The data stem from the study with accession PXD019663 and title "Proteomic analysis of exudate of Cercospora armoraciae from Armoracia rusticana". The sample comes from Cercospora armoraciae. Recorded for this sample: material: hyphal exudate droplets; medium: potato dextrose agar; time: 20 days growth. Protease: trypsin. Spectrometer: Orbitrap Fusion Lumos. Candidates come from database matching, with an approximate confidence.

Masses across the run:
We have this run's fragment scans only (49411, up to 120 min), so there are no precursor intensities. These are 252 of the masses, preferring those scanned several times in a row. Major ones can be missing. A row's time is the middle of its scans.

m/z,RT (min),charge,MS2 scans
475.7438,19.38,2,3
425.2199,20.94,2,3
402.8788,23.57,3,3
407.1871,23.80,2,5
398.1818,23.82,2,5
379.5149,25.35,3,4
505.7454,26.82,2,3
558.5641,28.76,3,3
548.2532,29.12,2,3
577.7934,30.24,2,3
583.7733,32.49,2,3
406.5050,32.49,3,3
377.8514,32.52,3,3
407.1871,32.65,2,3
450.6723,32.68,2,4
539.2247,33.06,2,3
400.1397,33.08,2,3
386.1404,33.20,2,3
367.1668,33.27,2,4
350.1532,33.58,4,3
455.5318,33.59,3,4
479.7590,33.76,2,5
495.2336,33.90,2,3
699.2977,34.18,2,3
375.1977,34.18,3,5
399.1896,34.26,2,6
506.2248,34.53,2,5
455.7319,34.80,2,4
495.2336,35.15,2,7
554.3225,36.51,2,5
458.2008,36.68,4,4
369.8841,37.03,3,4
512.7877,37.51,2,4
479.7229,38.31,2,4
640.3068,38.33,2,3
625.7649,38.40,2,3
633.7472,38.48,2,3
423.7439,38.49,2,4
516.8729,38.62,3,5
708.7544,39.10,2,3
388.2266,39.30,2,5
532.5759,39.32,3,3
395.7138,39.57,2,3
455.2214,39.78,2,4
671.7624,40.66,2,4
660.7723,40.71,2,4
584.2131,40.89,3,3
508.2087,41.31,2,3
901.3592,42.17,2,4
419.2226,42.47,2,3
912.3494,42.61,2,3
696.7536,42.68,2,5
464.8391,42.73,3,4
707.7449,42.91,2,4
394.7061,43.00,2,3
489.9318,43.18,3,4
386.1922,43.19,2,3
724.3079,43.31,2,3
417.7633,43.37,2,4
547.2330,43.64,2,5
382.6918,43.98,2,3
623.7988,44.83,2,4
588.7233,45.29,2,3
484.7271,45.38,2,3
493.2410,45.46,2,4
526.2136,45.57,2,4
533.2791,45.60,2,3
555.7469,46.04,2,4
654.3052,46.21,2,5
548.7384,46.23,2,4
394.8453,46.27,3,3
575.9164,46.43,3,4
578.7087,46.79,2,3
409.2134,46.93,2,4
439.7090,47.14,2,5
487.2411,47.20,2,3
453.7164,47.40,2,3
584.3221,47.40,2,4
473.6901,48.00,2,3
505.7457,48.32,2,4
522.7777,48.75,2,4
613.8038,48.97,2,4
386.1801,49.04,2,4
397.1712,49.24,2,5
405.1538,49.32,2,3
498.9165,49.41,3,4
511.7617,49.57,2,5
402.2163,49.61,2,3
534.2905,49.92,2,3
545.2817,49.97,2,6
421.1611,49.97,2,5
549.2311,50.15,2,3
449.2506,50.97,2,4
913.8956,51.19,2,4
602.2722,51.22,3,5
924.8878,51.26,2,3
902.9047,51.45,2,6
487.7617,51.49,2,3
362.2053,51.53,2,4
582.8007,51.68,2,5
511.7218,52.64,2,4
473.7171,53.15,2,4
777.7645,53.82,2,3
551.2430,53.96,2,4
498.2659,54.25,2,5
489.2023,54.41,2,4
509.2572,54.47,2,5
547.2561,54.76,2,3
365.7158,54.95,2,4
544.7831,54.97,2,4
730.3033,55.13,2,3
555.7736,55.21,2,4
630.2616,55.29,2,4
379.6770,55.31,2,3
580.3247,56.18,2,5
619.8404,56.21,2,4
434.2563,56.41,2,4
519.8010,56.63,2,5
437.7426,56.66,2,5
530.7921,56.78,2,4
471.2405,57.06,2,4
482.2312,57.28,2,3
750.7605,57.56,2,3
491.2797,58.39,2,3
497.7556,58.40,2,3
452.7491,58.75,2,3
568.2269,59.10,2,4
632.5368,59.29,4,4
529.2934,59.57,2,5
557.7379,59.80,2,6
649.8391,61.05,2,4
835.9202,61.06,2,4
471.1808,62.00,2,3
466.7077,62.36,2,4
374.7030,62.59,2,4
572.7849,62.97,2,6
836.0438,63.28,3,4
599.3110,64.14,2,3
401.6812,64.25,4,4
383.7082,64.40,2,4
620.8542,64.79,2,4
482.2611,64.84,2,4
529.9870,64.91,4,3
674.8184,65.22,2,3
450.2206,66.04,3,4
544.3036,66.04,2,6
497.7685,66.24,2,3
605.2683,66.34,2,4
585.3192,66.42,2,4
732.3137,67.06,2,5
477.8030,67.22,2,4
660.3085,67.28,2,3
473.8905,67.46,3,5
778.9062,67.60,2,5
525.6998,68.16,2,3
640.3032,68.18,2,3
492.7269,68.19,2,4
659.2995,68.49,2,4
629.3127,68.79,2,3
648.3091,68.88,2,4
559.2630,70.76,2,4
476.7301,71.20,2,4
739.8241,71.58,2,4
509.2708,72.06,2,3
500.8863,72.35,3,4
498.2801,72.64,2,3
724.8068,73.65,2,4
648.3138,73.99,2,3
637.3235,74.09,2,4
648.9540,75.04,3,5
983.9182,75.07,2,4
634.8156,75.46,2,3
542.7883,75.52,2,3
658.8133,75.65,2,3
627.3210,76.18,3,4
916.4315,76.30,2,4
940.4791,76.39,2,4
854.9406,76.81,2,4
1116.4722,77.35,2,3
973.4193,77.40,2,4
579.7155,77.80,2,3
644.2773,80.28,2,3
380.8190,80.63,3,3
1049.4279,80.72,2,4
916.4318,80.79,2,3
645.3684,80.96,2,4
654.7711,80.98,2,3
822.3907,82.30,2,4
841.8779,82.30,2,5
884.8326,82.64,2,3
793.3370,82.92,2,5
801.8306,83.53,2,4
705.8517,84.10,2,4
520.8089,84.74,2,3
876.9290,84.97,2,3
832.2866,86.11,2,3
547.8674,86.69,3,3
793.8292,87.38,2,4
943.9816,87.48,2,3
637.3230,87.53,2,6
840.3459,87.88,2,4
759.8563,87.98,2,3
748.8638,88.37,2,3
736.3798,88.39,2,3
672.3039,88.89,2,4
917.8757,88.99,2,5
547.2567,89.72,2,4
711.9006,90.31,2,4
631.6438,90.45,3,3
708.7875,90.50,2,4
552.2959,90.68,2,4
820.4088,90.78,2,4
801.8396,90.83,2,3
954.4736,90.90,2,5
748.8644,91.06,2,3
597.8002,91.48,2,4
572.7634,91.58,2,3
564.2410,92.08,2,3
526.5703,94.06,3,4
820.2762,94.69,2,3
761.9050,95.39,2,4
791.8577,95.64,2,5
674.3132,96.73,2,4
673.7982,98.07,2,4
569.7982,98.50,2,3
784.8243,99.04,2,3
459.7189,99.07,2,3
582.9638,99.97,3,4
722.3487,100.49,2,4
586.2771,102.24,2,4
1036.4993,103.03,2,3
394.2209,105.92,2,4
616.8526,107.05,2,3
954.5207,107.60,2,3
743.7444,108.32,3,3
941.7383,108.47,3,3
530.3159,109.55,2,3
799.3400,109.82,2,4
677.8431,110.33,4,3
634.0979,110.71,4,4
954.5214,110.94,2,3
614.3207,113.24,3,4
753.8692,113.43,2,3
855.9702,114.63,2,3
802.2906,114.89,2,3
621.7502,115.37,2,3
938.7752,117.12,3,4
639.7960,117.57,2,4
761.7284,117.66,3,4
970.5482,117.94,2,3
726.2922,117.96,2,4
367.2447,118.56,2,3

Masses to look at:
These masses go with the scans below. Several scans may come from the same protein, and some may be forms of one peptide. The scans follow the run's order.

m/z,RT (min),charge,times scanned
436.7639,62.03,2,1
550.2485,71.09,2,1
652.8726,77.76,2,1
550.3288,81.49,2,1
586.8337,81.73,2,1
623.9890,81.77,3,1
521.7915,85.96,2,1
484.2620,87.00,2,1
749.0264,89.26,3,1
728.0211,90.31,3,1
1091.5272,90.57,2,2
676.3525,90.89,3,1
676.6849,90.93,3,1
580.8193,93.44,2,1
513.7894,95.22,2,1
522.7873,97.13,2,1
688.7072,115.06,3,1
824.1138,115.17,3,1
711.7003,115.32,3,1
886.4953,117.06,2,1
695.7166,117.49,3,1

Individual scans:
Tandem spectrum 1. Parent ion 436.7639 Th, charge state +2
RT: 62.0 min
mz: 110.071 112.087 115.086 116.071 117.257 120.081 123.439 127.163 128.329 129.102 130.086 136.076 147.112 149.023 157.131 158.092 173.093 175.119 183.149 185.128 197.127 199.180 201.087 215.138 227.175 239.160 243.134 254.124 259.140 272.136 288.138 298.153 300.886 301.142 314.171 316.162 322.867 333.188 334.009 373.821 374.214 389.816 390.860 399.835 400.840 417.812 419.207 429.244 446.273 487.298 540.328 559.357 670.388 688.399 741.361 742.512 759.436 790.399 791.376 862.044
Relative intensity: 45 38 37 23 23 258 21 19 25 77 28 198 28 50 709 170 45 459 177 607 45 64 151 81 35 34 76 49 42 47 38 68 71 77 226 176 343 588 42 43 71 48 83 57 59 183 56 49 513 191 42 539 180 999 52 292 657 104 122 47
Matched peaks: 112.087: immonium R-NH3, 157.131: a2, 158.092: y1-NH3, 173.093: internal AE-CO, 175.119: y1, 185.128: b2, 199.180: internal LI-CO, 201.087: internal AE, 215.138: internal EL-CO, 227.175: internal LI, 243.134: internal EL, 259.140: y2-NH3, 314.171: b3, 316.162: y3-NH3, 333.188: y3, 429.244: y4-NH3, 446.273: y4, 559.357: y5, 670.388: y6-H2O, 688.399: y6, 759.436: y7
Match: LAELIGTR - high

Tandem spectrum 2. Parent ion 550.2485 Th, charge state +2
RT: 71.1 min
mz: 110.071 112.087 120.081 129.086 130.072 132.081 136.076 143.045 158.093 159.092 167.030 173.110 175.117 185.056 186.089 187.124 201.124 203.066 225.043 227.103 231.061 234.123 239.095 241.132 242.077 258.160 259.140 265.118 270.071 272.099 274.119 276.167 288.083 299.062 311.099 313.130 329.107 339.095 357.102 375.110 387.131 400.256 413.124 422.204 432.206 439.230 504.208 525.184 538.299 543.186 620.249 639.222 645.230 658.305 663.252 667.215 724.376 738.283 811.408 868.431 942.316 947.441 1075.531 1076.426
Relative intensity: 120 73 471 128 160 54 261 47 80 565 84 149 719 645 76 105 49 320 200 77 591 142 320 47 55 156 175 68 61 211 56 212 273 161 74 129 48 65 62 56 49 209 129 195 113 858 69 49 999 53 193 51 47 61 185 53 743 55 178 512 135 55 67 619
Matched peaks: 112.087: immonium R-NH3, 136.076: immonium Y, 158.093: y1-NH3, 159.092: immonium W, 175.117: y1, 203.066: a2, 231.061: b2, 258.160: y2-H2O, 259.140: y2-NH3, 265.118: internal YT, 270.071: b3-H2O, 274.119: internal SW, 276.167: y2, 288.083: b3, 357.102: b4-H2O, 375.110: b4, 422.204: y3-NH3, 439.230: y3, 538.299: y4, 543.186: b5-H2O, 724.376: y5, 811.408: y6, 868.431: y7
Match: DDGSWVYTR picked at isotope +1 - high

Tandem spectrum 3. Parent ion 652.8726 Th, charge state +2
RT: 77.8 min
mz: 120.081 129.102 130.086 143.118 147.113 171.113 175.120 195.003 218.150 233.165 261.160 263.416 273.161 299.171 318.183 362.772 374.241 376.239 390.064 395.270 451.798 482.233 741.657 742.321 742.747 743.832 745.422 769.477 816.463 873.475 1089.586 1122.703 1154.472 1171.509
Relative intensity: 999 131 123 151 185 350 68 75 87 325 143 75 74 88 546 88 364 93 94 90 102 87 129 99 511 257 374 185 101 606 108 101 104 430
Matched peaks: 120.081: immonium F, 129.102: y1-H2O, 130.086: y1-NH3, 143.118: a2, 147.113: y1, 171.113: b2, 218.150: y2, 233.165: internal FL-CO, 261.160: internal FL, 299.171: internal LGAG, 318.183: b3, 374.241: y4, 745.422: y9, 816.463: y10, 873.475: y11
Match: AVFLGAGSAGVGVAK picked at isotope +1 - high

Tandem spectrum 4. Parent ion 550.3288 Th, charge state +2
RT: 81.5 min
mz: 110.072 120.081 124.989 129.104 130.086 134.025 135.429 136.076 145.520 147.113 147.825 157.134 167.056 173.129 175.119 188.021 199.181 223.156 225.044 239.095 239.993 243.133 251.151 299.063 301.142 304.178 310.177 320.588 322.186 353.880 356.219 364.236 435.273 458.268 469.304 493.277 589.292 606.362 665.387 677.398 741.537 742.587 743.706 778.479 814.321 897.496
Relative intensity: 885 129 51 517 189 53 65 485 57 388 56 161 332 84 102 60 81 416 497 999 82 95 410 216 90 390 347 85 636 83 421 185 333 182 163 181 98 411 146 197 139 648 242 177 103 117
Matched peaks: 110.072: immonium H, 129.104: y1-H2O, 130.086: y1-NH3, 136.076: immonium Y, 147.113: y1, 157.134: a2, 304.178: b3-H2O, 310.177: y2, 322.186: b3, 356.219: internal IIE, 364.236: internal LHI, 435.273: b4, 458.268: y7++, 469.304: internal IIEL, 493.277: internal HIIE, 665.387: y5, 677.398: b6, 778.479: y6
Match: ALHIIELYK - high

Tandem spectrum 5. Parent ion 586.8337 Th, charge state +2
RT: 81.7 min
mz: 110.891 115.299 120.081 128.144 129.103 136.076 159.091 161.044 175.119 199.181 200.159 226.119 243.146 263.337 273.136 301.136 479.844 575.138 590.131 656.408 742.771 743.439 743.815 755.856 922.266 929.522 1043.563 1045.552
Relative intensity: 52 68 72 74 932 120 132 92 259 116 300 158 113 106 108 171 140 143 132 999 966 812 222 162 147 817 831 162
Matched peaks: 159.091: immonium W, 175.119: y1, 226.119: b2-NH3, 243.146: b2, 656.408: y6, 743.439: y7, 929.522: y8, 1043.563: y9
Match: KNWSPLSALR picked at isotope +1 - high

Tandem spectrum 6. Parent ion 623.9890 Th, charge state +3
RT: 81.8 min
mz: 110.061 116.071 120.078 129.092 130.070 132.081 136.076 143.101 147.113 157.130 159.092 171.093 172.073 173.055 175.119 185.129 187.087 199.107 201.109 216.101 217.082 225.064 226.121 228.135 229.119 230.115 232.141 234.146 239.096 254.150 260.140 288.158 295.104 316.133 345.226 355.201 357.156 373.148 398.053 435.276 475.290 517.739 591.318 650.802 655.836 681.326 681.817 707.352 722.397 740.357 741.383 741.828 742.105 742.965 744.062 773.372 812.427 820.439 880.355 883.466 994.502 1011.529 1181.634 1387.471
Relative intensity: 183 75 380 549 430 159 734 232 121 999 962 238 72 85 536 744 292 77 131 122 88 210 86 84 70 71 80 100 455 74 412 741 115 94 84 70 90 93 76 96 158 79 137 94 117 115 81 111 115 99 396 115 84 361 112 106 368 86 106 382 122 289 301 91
Matched peaks: 147.113: y1, 159.092: immonium W, 185.129: b2, 234.146: y2, 254.150: b3-H2O, 355.201: b4-H2O, 475.290: y4, 591.318: y11++, 655.836: y12++, 740.357: y13-NH3++, 741.383: y6, 812.427: y7, 883.466: y8, 994.502: y9-NH3, 1011.529: y9, 1181.634: y11
Match: LASTWEGIQAAHELQSK picked at isotope +1 - high

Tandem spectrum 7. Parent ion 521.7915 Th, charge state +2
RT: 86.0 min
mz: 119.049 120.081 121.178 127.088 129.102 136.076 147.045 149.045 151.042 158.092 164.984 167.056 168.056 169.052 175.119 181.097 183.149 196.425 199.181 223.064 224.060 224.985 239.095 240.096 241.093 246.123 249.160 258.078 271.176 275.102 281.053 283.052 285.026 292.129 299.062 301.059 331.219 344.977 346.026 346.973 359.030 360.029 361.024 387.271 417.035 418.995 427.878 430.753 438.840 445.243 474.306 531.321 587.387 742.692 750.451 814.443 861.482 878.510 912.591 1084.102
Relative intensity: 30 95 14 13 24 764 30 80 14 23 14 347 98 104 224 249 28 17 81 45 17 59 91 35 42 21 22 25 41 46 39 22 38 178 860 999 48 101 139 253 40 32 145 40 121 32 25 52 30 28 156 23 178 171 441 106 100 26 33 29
Matched peaks: 136.076: immonium Y, 158.092: y1-NH3, 175.119: y1, 271.176: y2-NH3, 275.102: b2-NH3, 292.129: b2, 387.271: y3, 430.753: y7-H2O++, 474.306: y4, 587.387: y5, 750.451: y6, 861.482: y7-NH3, 878.510: y7
Match: YQYLSVLR picked at isotope +1 - high

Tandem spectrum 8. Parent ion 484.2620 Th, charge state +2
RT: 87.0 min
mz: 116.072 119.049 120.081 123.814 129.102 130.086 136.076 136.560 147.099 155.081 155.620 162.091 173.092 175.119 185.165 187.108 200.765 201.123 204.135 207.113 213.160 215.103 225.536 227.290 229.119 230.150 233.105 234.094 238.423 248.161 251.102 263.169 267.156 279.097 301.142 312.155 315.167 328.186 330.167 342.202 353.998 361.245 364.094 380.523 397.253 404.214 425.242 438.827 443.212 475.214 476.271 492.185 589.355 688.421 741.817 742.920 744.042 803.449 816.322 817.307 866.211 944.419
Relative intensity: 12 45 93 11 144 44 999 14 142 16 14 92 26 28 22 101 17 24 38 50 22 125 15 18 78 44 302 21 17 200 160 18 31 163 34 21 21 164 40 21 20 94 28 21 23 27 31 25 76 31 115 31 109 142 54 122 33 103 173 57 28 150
Matched peaks: 129.102: y1-H2O, 130.086: y1-NH3, 136.076: immonium Y, 185.165: internal VL-CO, 187.108: internal DV-CO, 201.123: internal LD-CO, 213.160: internal VL, 215.103: internal DV, 229.119: internal LD, 230.150: y2-H2O, 248.161: y2, 251.102: a2, 279.097: b2, 312.155: internal DLT-H2O, 328.186: internal DVL, 330.167: internal DLT, 342.202: internal LDL, 361.245: y3, 443.212: internal DVLD, 476.271: y4, 589.355: y5, 688.421: y6, 803.449: y7
Match: YDVLDLTK picked at isotope +1 - high

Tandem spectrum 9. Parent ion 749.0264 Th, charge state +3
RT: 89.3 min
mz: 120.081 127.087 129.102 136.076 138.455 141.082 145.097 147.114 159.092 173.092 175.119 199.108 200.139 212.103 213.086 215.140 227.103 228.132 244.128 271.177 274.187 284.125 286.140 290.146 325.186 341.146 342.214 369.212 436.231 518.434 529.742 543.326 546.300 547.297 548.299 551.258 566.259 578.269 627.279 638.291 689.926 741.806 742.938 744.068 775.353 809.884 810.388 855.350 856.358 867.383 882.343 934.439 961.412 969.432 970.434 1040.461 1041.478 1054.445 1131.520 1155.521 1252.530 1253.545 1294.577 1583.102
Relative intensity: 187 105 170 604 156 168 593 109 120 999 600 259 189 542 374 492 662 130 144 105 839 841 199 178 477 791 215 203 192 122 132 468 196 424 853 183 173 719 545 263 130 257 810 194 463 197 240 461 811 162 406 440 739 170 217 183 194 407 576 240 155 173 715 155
Matched peaks: 120.081: immonium F, 136.076: immonium Y, 145.097: a2, 173.092: b2, 175.119: y1, 228.132: internal GLG, 325.186: internal PNL, 341.146: internal PEN, 436.231: y3, 551.258: y4, 566.259: y10++, 638.291: y5, 775.353: y6, 809.884: y14++, 810.388: y14++ iso1, 961.412: y8, 1131.520: y10, 1294.577: y11
Match: TALPENPNLYGLGEHSDNFR picked at isotope +1 - fairly high / TALPEN[Deamidated]PNLYGLGEHSDNFR - very low
A deamidated peptide is hard to tell from a heavier isotope of the unmodified one.

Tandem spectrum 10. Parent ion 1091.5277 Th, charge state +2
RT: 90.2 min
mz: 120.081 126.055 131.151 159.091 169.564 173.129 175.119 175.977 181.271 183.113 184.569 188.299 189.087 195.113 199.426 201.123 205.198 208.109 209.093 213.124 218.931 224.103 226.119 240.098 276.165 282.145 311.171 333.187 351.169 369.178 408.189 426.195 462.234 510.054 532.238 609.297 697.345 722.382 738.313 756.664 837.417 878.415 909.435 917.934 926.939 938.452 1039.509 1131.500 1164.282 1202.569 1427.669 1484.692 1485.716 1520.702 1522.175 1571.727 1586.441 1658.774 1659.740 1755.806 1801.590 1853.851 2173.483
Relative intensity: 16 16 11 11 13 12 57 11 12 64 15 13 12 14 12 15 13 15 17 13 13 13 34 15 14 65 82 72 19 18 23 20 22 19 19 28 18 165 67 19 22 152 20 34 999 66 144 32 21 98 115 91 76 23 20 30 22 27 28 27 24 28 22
Matched peaks: 120.081: immonium F, 173.129: a2, 175.119: y1, 183.113: b2-H2O, 195.113: internal PP, 201.123: b2, 226.119: internal QP, 276.165: y2, 282.145: internal PPS, 311.171: b3-H2O, 333.187: y3, 369.178: internal PPSS, 426.195: internal PPSSG, 462.234: y4, 609.297: y5, 697.345: b7, 722.382: y6, 837.417: y7, 878.415: y16++, 917.934: y17-H2O++, 926.939: y17++, 938.452: y8, 1039.509: y9, 1202.569: y10, 1427.669: y12, 1484.692: y13, 1571.727: y14, 1658.774: y15, 1755.806: y16
Match: VTQPPSSGPQYTTDLFEGTR picked at isotope +1 - high

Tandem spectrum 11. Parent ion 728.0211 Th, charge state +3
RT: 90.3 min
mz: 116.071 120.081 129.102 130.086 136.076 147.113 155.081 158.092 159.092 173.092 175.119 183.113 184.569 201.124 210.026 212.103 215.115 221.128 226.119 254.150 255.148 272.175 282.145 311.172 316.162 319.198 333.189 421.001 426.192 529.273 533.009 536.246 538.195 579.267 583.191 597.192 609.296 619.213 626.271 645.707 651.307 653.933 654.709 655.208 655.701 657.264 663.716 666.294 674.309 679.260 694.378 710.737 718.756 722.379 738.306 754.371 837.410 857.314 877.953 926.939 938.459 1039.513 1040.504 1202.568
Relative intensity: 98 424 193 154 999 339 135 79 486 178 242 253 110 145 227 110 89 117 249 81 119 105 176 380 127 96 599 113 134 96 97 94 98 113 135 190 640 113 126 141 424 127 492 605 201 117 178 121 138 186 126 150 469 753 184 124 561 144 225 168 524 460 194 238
Matched peaks: 120.081: immonium F, 136.076: immonium Y, 155.081: internal GP, 158.092: y1-NH3, 175.119: y1, 183.113: b2-H2O, 201.124: b2, 226.119: internal QP, 282.145: internal PPS, 311.172: b3-H2O, 316.162: y3-NH3, 333.189: y3, 609.296: y5, 722.379: y6, 754.371: b8, 837.410: y7, 926.939: y17++, 938.459: y8, 1039.513: y9, 1202.568: y10
Match: VTQPPSSGPQYTTDLFEGTR picked at isotope +1 - high

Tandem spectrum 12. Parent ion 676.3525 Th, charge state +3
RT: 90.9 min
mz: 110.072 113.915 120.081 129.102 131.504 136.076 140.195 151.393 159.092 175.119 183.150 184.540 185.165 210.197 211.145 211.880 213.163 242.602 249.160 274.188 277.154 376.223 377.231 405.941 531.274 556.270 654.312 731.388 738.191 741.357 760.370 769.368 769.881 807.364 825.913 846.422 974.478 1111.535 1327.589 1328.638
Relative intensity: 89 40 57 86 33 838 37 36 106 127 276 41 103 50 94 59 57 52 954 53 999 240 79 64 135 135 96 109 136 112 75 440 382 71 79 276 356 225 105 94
Matched peaks: 110.072: immonium H, 136.076: immonium Y, 175.119: y1, 183.150: internal IP-CO, 211.145: internal IP, 249.160: a2, 277.154: b2, 376.223: b3, 531.274: y5, 556.270: y10++, 731.388: y7, 760.370: y14-H2O++, 769.368: y14++, 825.913: y15++, 846.422: y8, 974.478: y9, 1111.535: y10, 1327.589: y12
Match: YLVIPISEHQDTVGPMAR picked at isotope +1 - high

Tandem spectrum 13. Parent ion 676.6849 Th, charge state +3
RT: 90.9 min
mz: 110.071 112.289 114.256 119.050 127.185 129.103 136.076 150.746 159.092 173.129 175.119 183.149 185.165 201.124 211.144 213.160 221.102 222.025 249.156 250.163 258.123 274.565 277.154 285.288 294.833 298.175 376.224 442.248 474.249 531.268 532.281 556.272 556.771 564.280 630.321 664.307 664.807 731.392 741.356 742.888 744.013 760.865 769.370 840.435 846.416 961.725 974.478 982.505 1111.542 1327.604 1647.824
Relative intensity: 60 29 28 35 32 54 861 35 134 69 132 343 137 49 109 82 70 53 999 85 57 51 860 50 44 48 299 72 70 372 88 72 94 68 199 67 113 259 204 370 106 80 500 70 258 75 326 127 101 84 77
Matched peaks: 110.071: immonium H, 136.076: immonium Y, 173.129: internal IS-CO, 175.119: y1, 183.149: internal IP-CO, 185.165: internal LV-CO, 201.124: internal IS, 211.144: internal IP, 213.160: internal LV, 249.156: a2, 277.154: b2, 298.175: internal PIS, 376.224: b3, 474.249: y4, 531.268: y5, 556.272: y10++, 556.771: y10++ iso1, 564.280: internal PISEH, 664.307: y12++, 664.807: y12++ iso1, 731.392: y7, 760.865: y14-NH3++, 769.370: y14++, 846.416: y8, 974.478: y9, 1111.542: y10, 1327.604: y12
Match: YLVIPISEHQDTVGPMAR picked at isotope +2 - high

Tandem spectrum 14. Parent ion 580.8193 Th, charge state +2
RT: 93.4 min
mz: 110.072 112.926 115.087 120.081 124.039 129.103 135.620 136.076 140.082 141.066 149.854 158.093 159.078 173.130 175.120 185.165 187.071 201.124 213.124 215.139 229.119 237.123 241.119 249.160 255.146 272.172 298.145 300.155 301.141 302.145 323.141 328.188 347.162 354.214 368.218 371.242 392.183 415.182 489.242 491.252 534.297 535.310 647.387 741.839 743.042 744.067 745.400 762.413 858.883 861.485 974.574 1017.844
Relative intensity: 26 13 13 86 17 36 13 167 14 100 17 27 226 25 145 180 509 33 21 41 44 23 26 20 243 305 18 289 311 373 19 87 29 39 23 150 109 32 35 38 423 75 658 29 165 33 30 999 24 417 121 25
Matched peaks: 136.076: immonium Y, 158.093: y1-NH3, 159.078: a2, 175.120: y1, 187.071: b2, 201.124: internal DL-CO, 229.119: internal DL, 255.146: y2-NH3, 272.172: y2, 300.155: b3, 328.188: internal LVD, 354.214: y3-NH3, 371.242: y3, 392.183: internal DLY, 491.252: internal VDLY, 534.297: y4, 647.387: y5, 762.413: y6, 861.485: y7, 974.574: y8
Match: GELVDLYVPR - high

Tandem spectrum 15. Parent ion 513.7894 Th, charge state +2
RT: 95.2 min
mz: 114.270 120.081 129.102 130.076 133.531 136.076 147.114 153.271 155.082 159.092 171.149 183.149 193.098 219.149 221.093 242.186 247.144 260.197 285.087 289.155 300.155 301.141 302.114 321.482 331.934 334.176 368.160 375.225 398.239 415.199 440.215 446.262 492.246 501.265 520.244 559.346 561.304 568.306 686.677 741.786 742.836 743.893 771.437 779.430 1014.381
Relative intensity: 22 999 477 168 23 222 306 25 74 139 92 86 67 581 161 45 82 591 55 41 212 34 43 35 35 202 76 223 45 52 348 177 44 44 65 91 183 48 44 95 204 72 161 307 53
Matched peaks: 120.081: immonium F, 129.102: y1-H2O, 136.076: immonium Y, 147.114: y1, 193.098: internal GY-CO, 219.149: a2, 221.093: internal GY, 242.186: y2-H2O, 247.144: b2, 260.197: y2, 300.155: internal LAD, 334.176: internal GYL, 368.160: internal FGY, 375.225: y3, 446.262: y4, 559.346: y5, 779.430: y7
Match: VFGYLADLK picked at isotope +1 - high

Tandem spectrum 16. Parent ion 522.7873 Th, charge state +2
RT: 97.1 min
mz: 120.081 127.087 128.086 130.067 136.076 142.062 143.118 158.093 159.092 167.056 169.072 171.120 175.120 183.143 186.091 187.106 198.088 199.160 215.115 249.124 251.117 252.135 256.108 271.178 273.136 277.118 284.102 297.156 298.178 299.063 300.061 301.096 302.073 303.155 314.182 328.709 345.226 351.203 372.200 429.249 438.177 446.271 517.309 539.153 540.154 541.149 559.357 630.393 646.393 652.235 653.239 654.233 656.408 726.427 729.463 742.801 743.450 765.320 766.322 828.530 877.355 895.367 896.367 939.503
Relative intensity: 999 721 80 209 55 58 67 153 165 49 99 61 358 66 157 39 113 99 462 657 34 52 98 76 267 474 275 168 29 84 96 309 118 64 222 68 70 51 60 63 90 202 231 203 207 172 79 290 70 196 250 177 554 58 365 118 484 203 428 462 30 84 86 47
Matched peaks: 158.093: y1-NH3, 159.092: immonium W, 175.120: y1, 271.178: y2-NH3, 273.136: a2, 284.102: b2-NH3, 298.178: internal SPL, 328.709: y6++, 429.249: y4-NH3, 446.271: y4, 559.357: y5, 656.408: y6, 726.427: y7-NH3, 743.450: y7
Match: NWSPLSALR picked at isotope +1 - high

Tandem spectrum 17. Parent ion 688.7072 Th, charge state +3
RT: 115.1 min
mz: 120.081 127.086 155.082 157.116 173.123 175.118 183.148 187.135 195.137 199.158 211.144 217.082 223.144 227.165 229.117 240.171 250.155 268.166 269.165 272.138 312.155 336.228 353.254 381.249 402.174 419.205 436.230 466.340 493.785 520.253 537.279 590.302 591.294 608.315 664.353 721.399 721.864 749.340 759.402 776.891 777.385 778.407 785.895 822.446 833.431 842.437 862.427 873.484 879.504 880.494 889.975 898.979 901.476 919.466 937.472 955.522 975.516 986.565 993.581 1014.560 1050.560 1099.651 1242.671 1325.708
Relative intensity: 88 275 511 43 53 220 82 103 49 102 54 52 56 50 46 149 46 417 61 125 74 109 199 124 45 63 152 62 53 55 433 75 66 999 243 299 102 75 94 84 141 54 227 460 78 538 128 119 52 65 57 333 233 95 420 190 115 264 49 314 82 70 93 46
Matched peaks: 120.081: immonium F, 127.086: a2, 155.082: b2, 175.118: y1, 183.148: internal PL-CO, 211.144: internal PL, 217.082: internal DT, 229.117: internal ID, 240.171: a3, 250.155: b3-H2O, 268.166: b3, 272.138: y2-NH3, 353.254: a4, 381.249: b4, 419.205: y3-NH3, 436.230: y3, 520.253: y4-NH3, 537.279: y4, 590.302: y5-H2O, 591.294: y5-NH3, 608.315: y5, 721.399: y6, 721.864: y13++, 759.402: b7, 776.891: y14-H2O++, 777.385: y14-NH3++, 785.895: y14++, 822.446: y7, 833.431: y15-H2O++, 842.437: y15++, 873.484: a9, 889.975: y16-H2O++, 898.979: y16++, 901.476: b9, 919.466: y8-H2O, 937.472: y8, 955.522: y17++, 986.565: a10, 1014.560: b10, 1050.560: y9, 1242.671: b12, 1325.708: b13-H2O
Match: GPLLLQDAALIDTLATFNR + a sodium ion in place of a proton (+21.982 Da) (site open) - fairly high

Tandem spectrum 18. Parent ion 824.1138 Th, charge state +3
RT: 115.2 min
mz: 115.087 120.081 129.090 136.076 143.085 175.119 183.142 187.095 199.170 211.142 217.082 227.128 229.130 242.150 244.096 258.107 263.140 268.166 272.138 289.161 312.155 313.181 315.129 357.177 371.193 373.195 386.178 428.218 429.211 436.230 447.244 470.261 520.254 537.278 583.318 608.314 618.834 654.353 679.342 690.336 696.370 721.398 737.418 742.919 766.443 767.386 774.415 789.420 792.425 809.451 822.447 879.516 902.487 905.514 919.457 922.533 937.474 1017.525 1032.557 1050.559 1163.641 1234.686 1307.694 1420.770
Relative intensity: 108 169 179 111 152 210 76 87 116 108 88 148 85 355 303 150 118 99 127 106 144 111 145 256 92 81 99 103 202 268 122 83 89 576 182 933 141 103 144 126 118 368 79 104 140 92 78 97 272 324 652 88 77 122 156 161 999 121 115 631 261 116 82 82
Against scan 17, the neutral mass is about 406.22 Da heavier. Recurring here: scan 17's y1, y3, y4, y5, y6, y7, y8 and y9. Shifted by that mass: scan 17's b9 to 1307.694 (b13 here), b10 to 1420.770 (b14 here).
Matched peaks: 120.081: immonium F, 175.119: y1, 211.142: internal PL, 217.082: internal DT, 242.150: internal LQ, 258.107: internal DAA, 268.166: internal GPL, 272.138: y2-NH3, 289.161: y2, 315.129: internal QDA, 357.177: internal LQD, 371.193: internal DAAL, 429.211: b4, 436.230: y3, 470.261: internal LLQD, 520.254: y4-NH3, 537.278: y4, 583.318: b11++, 608.314: y5, 618.834: b12++, 654.353: b13++, 679.342: b7-NH3, 696.370: b7, 721.398: y6, 792.425: b8-NH3, 809.451: b8, 822.447: y7, 905.514: b9-NH3, 919.457: y8-H2O, 922.533: b9, 937.474: y8, 1032.557: y9-H2O, 1050.559: y9, 1163.641: y10, 1234.686: y11, 1307.694: b13, 1420.770: b14
Match: [Carbamyl]-AGEKGPLLLQDAALIDTLATFNR - low / AGEK[Carbamyl]GPLLLQDAALIDTLATFNR - very low
Too few site-determining ions to place the modification firmly.

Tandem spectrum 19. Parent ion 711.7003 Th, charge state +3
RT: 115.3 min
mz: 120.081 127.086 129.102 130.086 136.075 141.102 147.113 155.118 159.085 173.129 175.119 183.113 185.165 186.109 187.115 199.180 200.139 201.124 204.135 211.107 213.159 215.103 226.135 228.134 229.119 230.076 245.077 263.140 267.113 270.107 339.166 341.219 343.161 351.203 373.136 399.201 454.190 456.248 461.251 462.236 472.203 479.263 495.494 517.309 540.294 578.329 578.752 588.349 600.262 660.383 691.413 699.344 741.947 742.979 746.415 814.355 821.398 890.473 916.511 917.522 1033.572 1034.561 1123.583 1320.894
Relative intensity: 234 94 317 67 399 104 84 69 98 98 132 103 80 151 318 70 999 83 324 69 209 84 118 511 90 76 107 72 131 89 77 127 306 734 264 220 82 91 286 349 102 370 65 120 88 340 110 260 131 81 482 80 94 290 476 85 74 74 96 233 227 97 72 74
Matched peaks: 120.081: immonium F, 129.102: y1-H2O, 130.086: y1-NH3, 147.113: y1, 185.165: internal LV-CO, 200.139: a2, 201.124: internal ID-CO, 204.135: y2, 211.107: b2-NH3, 213.159: internal LV, 215.103: internal VD, 228.134: b2, 229.119: internal ID, 230.076: internal DN, 245.077: internal DE, 341.219: internal NLL, 343.161: b3, 351.203: y3, 373.136: internal DEQ, 454.190: b4-H2O, 456.248: internal LDNL, 461.251: y4-H2O, 462.236: y4-NH3, 472.203: b4, 479.263: y4, 578.329: y5, 600.262: b5, 691.413: y6, 814.355: b7, 1033.572: y9
Match: NIDEQVDATLDNLLVQFGK picked at isotope +1 - high

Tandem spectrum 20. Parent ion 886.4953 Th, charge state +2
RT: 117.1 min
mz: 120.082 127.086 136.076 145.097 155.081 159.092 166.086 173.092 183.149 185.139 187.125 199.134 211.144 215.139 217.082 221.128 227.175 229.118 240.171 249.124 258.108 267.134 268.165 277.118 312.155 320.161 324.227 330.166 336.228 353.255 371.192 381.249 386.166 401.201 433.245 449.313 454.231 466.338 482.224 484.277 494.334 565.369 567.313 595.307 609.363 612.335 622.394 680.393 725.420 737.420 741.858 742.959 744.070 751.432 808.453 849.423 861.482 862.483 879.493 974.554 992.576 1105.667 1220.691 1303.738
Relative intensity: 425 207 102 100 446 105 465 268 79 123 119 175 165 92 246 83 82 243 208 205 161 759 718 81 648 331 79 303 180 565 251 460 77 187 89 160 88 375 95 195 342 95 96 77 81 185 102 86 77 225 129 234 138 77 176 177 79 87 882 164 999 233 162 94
Compared with scan 17, the neutral mass is about 292.12 Da lighter. Shared peaks include that scan's b2, b3 and b4.
Matched peaks: 120.082: immonium F, 127.086: a2, 145.097: internal AT-CO, 155.081: b2, 166.086: y1, 173.092: internal AT, 183.149: internal PL-CO, 211.144: internal PL, 215.139: internal TL, 217.082: internal DT, 227.175: internal LL, 229.118: internal ID, 240.171: a3, 249.124: y2-H2O, 258.108: internal DAA, 267.134: y2, 268.165: b3, 312.155: internal IDT-H2O, 320.161: y3-H2O, 324.227: internal PLL, 330.166: internal IDT, 353.255: a4, 371.192: internal DAAL, 381.249: b4, 386.166: internal QDAA, 401.201: internal DTLA, 433.245: y4-H2O, 466.338: a5, 494.334: b5, 565.369: internal PLLLQ, 622.394: b6, 680.393: internal PLLLQD, 737.420: b7, 808.453: b8, 861.482: b9-H2O, 862.483: b9-H2O iso1, 879.493: b9, 992.576: b10, 1105.667: b11, 1220.691: b12
Match: GPLLLQDAALIDTLATF - high

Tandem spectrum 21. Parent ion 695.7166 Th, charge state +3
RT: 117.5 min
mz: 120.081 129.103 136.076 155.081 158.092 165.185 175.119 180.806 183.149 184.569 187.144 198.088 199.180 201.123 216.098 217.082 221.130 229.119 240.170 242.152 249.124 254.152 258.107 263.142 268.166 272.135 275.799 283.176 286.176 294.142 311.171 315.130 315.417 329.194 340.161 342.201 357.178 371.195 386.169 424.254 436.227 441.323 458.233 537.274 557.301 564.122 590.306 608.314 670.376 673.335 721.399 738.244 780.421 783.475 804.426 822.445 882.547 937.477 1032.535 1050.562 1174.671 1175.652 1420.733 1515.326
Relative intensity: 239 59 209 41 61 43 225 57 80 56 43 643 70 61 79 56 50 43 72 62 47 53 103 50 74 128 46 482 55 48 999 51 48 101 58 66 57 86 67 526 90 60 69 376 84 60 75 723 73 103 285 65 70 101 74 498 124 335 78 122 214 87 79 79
Relative to scan 17, this peptide measures about 21.03 Da heavier. The peaks in common include that scan's y1, y3, y4, y5, y6, y7, y8 and y9. Moved by the same mass: scan 17's b7 to 780.421.
Matched peaks: 120.081: immonium F, 158.092: y1-NH3, 175.119: y1, 198.088: b2, 201.123: internal ID-CO, 217.082: internal DT, 221.130: internal TF-CO, 229.119: internal ID, 242.152: internal LQ, 249.124: internal TF, 258.107: internal DAA, 268.166: internal TLA-H2O, 272.135: y2-NH3, 283.176: a3, 286.176: internal TLA, 311.171: b3, 315.130: internal QDA, 342.201: internal LID, 357.178: internal LQD, 371.195: internal DAAL, 386.169: internal QDAA, 424.254: b4, 436.227: y3, 537.274: y4, 590.306: y5-H2O, 608.314: y5, 721.399: y6, 780.421: b7, 804.426: y7-H2O, 822.445: y7, 937.477: y8, 1032.535: y9-H2O, 1050.562: y9, 1420.733: y13
Match: [Carbamyl]-GPLLLQDAALIDTLATFNR - fairly high

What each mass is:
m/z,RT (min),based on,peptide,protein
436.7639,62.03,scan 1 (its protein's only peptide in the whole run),LAELIGTR,Phosphotransferase (A0A9P3CVZ4) (rests on one peptide)
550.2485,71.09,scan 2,DDGSWVYTR picked at isotope +1,Catalase core domain-containing protein (A0A9P3CIP9)
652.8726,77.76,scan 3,AVFLGAGSAGVGVAK picked at isotope +1,Malic enzyme (A0A9P3FHZ1)
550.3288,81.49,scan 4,ALHIIELYK,Transaldolase (A0A9P3CLC4)
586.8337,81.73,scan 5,KNWSPLSALR picked at isotope +1,Catalase core domain-containing protein (A0A9P3CIP9)
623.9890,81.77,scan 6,LASTWEGIQAAHELQSK picked at isotope +1,Transaldolase (A0A9P3CLC4)
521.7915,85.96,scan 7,YQYLSVLR picked at isotope +1,Malic enzyme (A0A9P3FHZ1)
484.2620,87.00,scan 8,YDVLDLTK picked at isotope +1,Catalase core domain-containing protein (A0A9P3CIP9)
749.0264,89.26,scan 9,TALPENPNLYGLGEHSDNFR picked at isotope +1,Probable alpha/beta-glucosidase agdC (A0A9P3C6F3)
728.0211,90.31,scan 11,VTQPPSSGPQYTTDLFEGTR picked at isotope +1,Catalase core domain-containing protein (A0A9P3CIP9)
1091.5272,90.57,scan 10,VTQPPSSGPQYTTDLFEGTR picked at isotope +1,Catalase core domain-containing protein (A0A9P3CIP9)
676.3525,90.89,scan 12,YLVIPISEHQDTVGPMAR picked at isotope +1,Amidase domain-containing protein (A0A9P3FIQ6)
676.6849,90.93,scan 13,YLVIPISEHQDTVGPMAR picked at isotope +2,Amidase domain-containing protein (A0A9P3FIQ6)
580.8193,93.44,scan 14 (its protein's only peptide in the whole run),GELVDLYVPR,40S ribosomal protein S21 (A0A9P3CGH1) (rests on one peptide)
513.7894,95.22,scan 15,VFGYLADLK picked at isotope +1,Peptidase S33 tripeptidyl aminopeptidase-like C-terminal domain-containing protein (A0A9P3CLN7)
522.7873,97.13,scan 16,NWSPLSALR picked at isotope +1,Catalase core domain-containing protein (A0A9P3CIP9)
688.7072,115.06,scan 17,"GPLLLQDAALIDTLATFNR and a sodium ion in place of a proton (+21.982 Da), position not fixed by the fragments",Catalase core domain-containing protein (A0A9P3CIP9)
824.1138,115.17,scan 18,[Carbamyl]-AGEKGPLLLQDAALIDTLATFNR (uncertain),"Catalase core domain-containing protein (A0A9P3CIP9), if the peptide is right"
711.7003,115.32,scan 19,NIDEQVDATLDNLLVQFGK picked at isotope +1,Transaldolase (A0A9P3CLC4)
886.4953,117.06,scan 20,GPLLLQDAALIDTLATF,Catalase core domain-containing protein (A0A9P3CIP9)
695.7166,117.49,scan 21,[Carbamyl]-GPLLLQDAALIDTLATFNR,Catalase core domain-containing protein (A0A9P3CIP9)

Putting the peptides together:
- Scans 2, 5, 8, 10, 11, 16, 17, 20 and 21: 7 peptides of Catalase core domain-containing protein (CKM354_000670700, A0A9P3CIP9, Cercospora kikuchii). These scans cover residues 25-44, 66-75, 80-98, 257-265 and 326-333 of its 556 residues. Scan 18 may belong here too.
- Scans 3 and 7: 2 peptides of Malic enzyme (CKM354_001131100, A0A9P3FHZ1, Cercospora kikuchii). These scans cover residues 175-182 and 396-410 of its 676 residues.
- Scans 4, 6 and 19: 3 peptides of Transaldolase (CKM354_000811300, A0A9P3CLC4, Cercospora kikuchii). These scans cover residues 66-84, 113-121 and 134-150 of its 325 residues.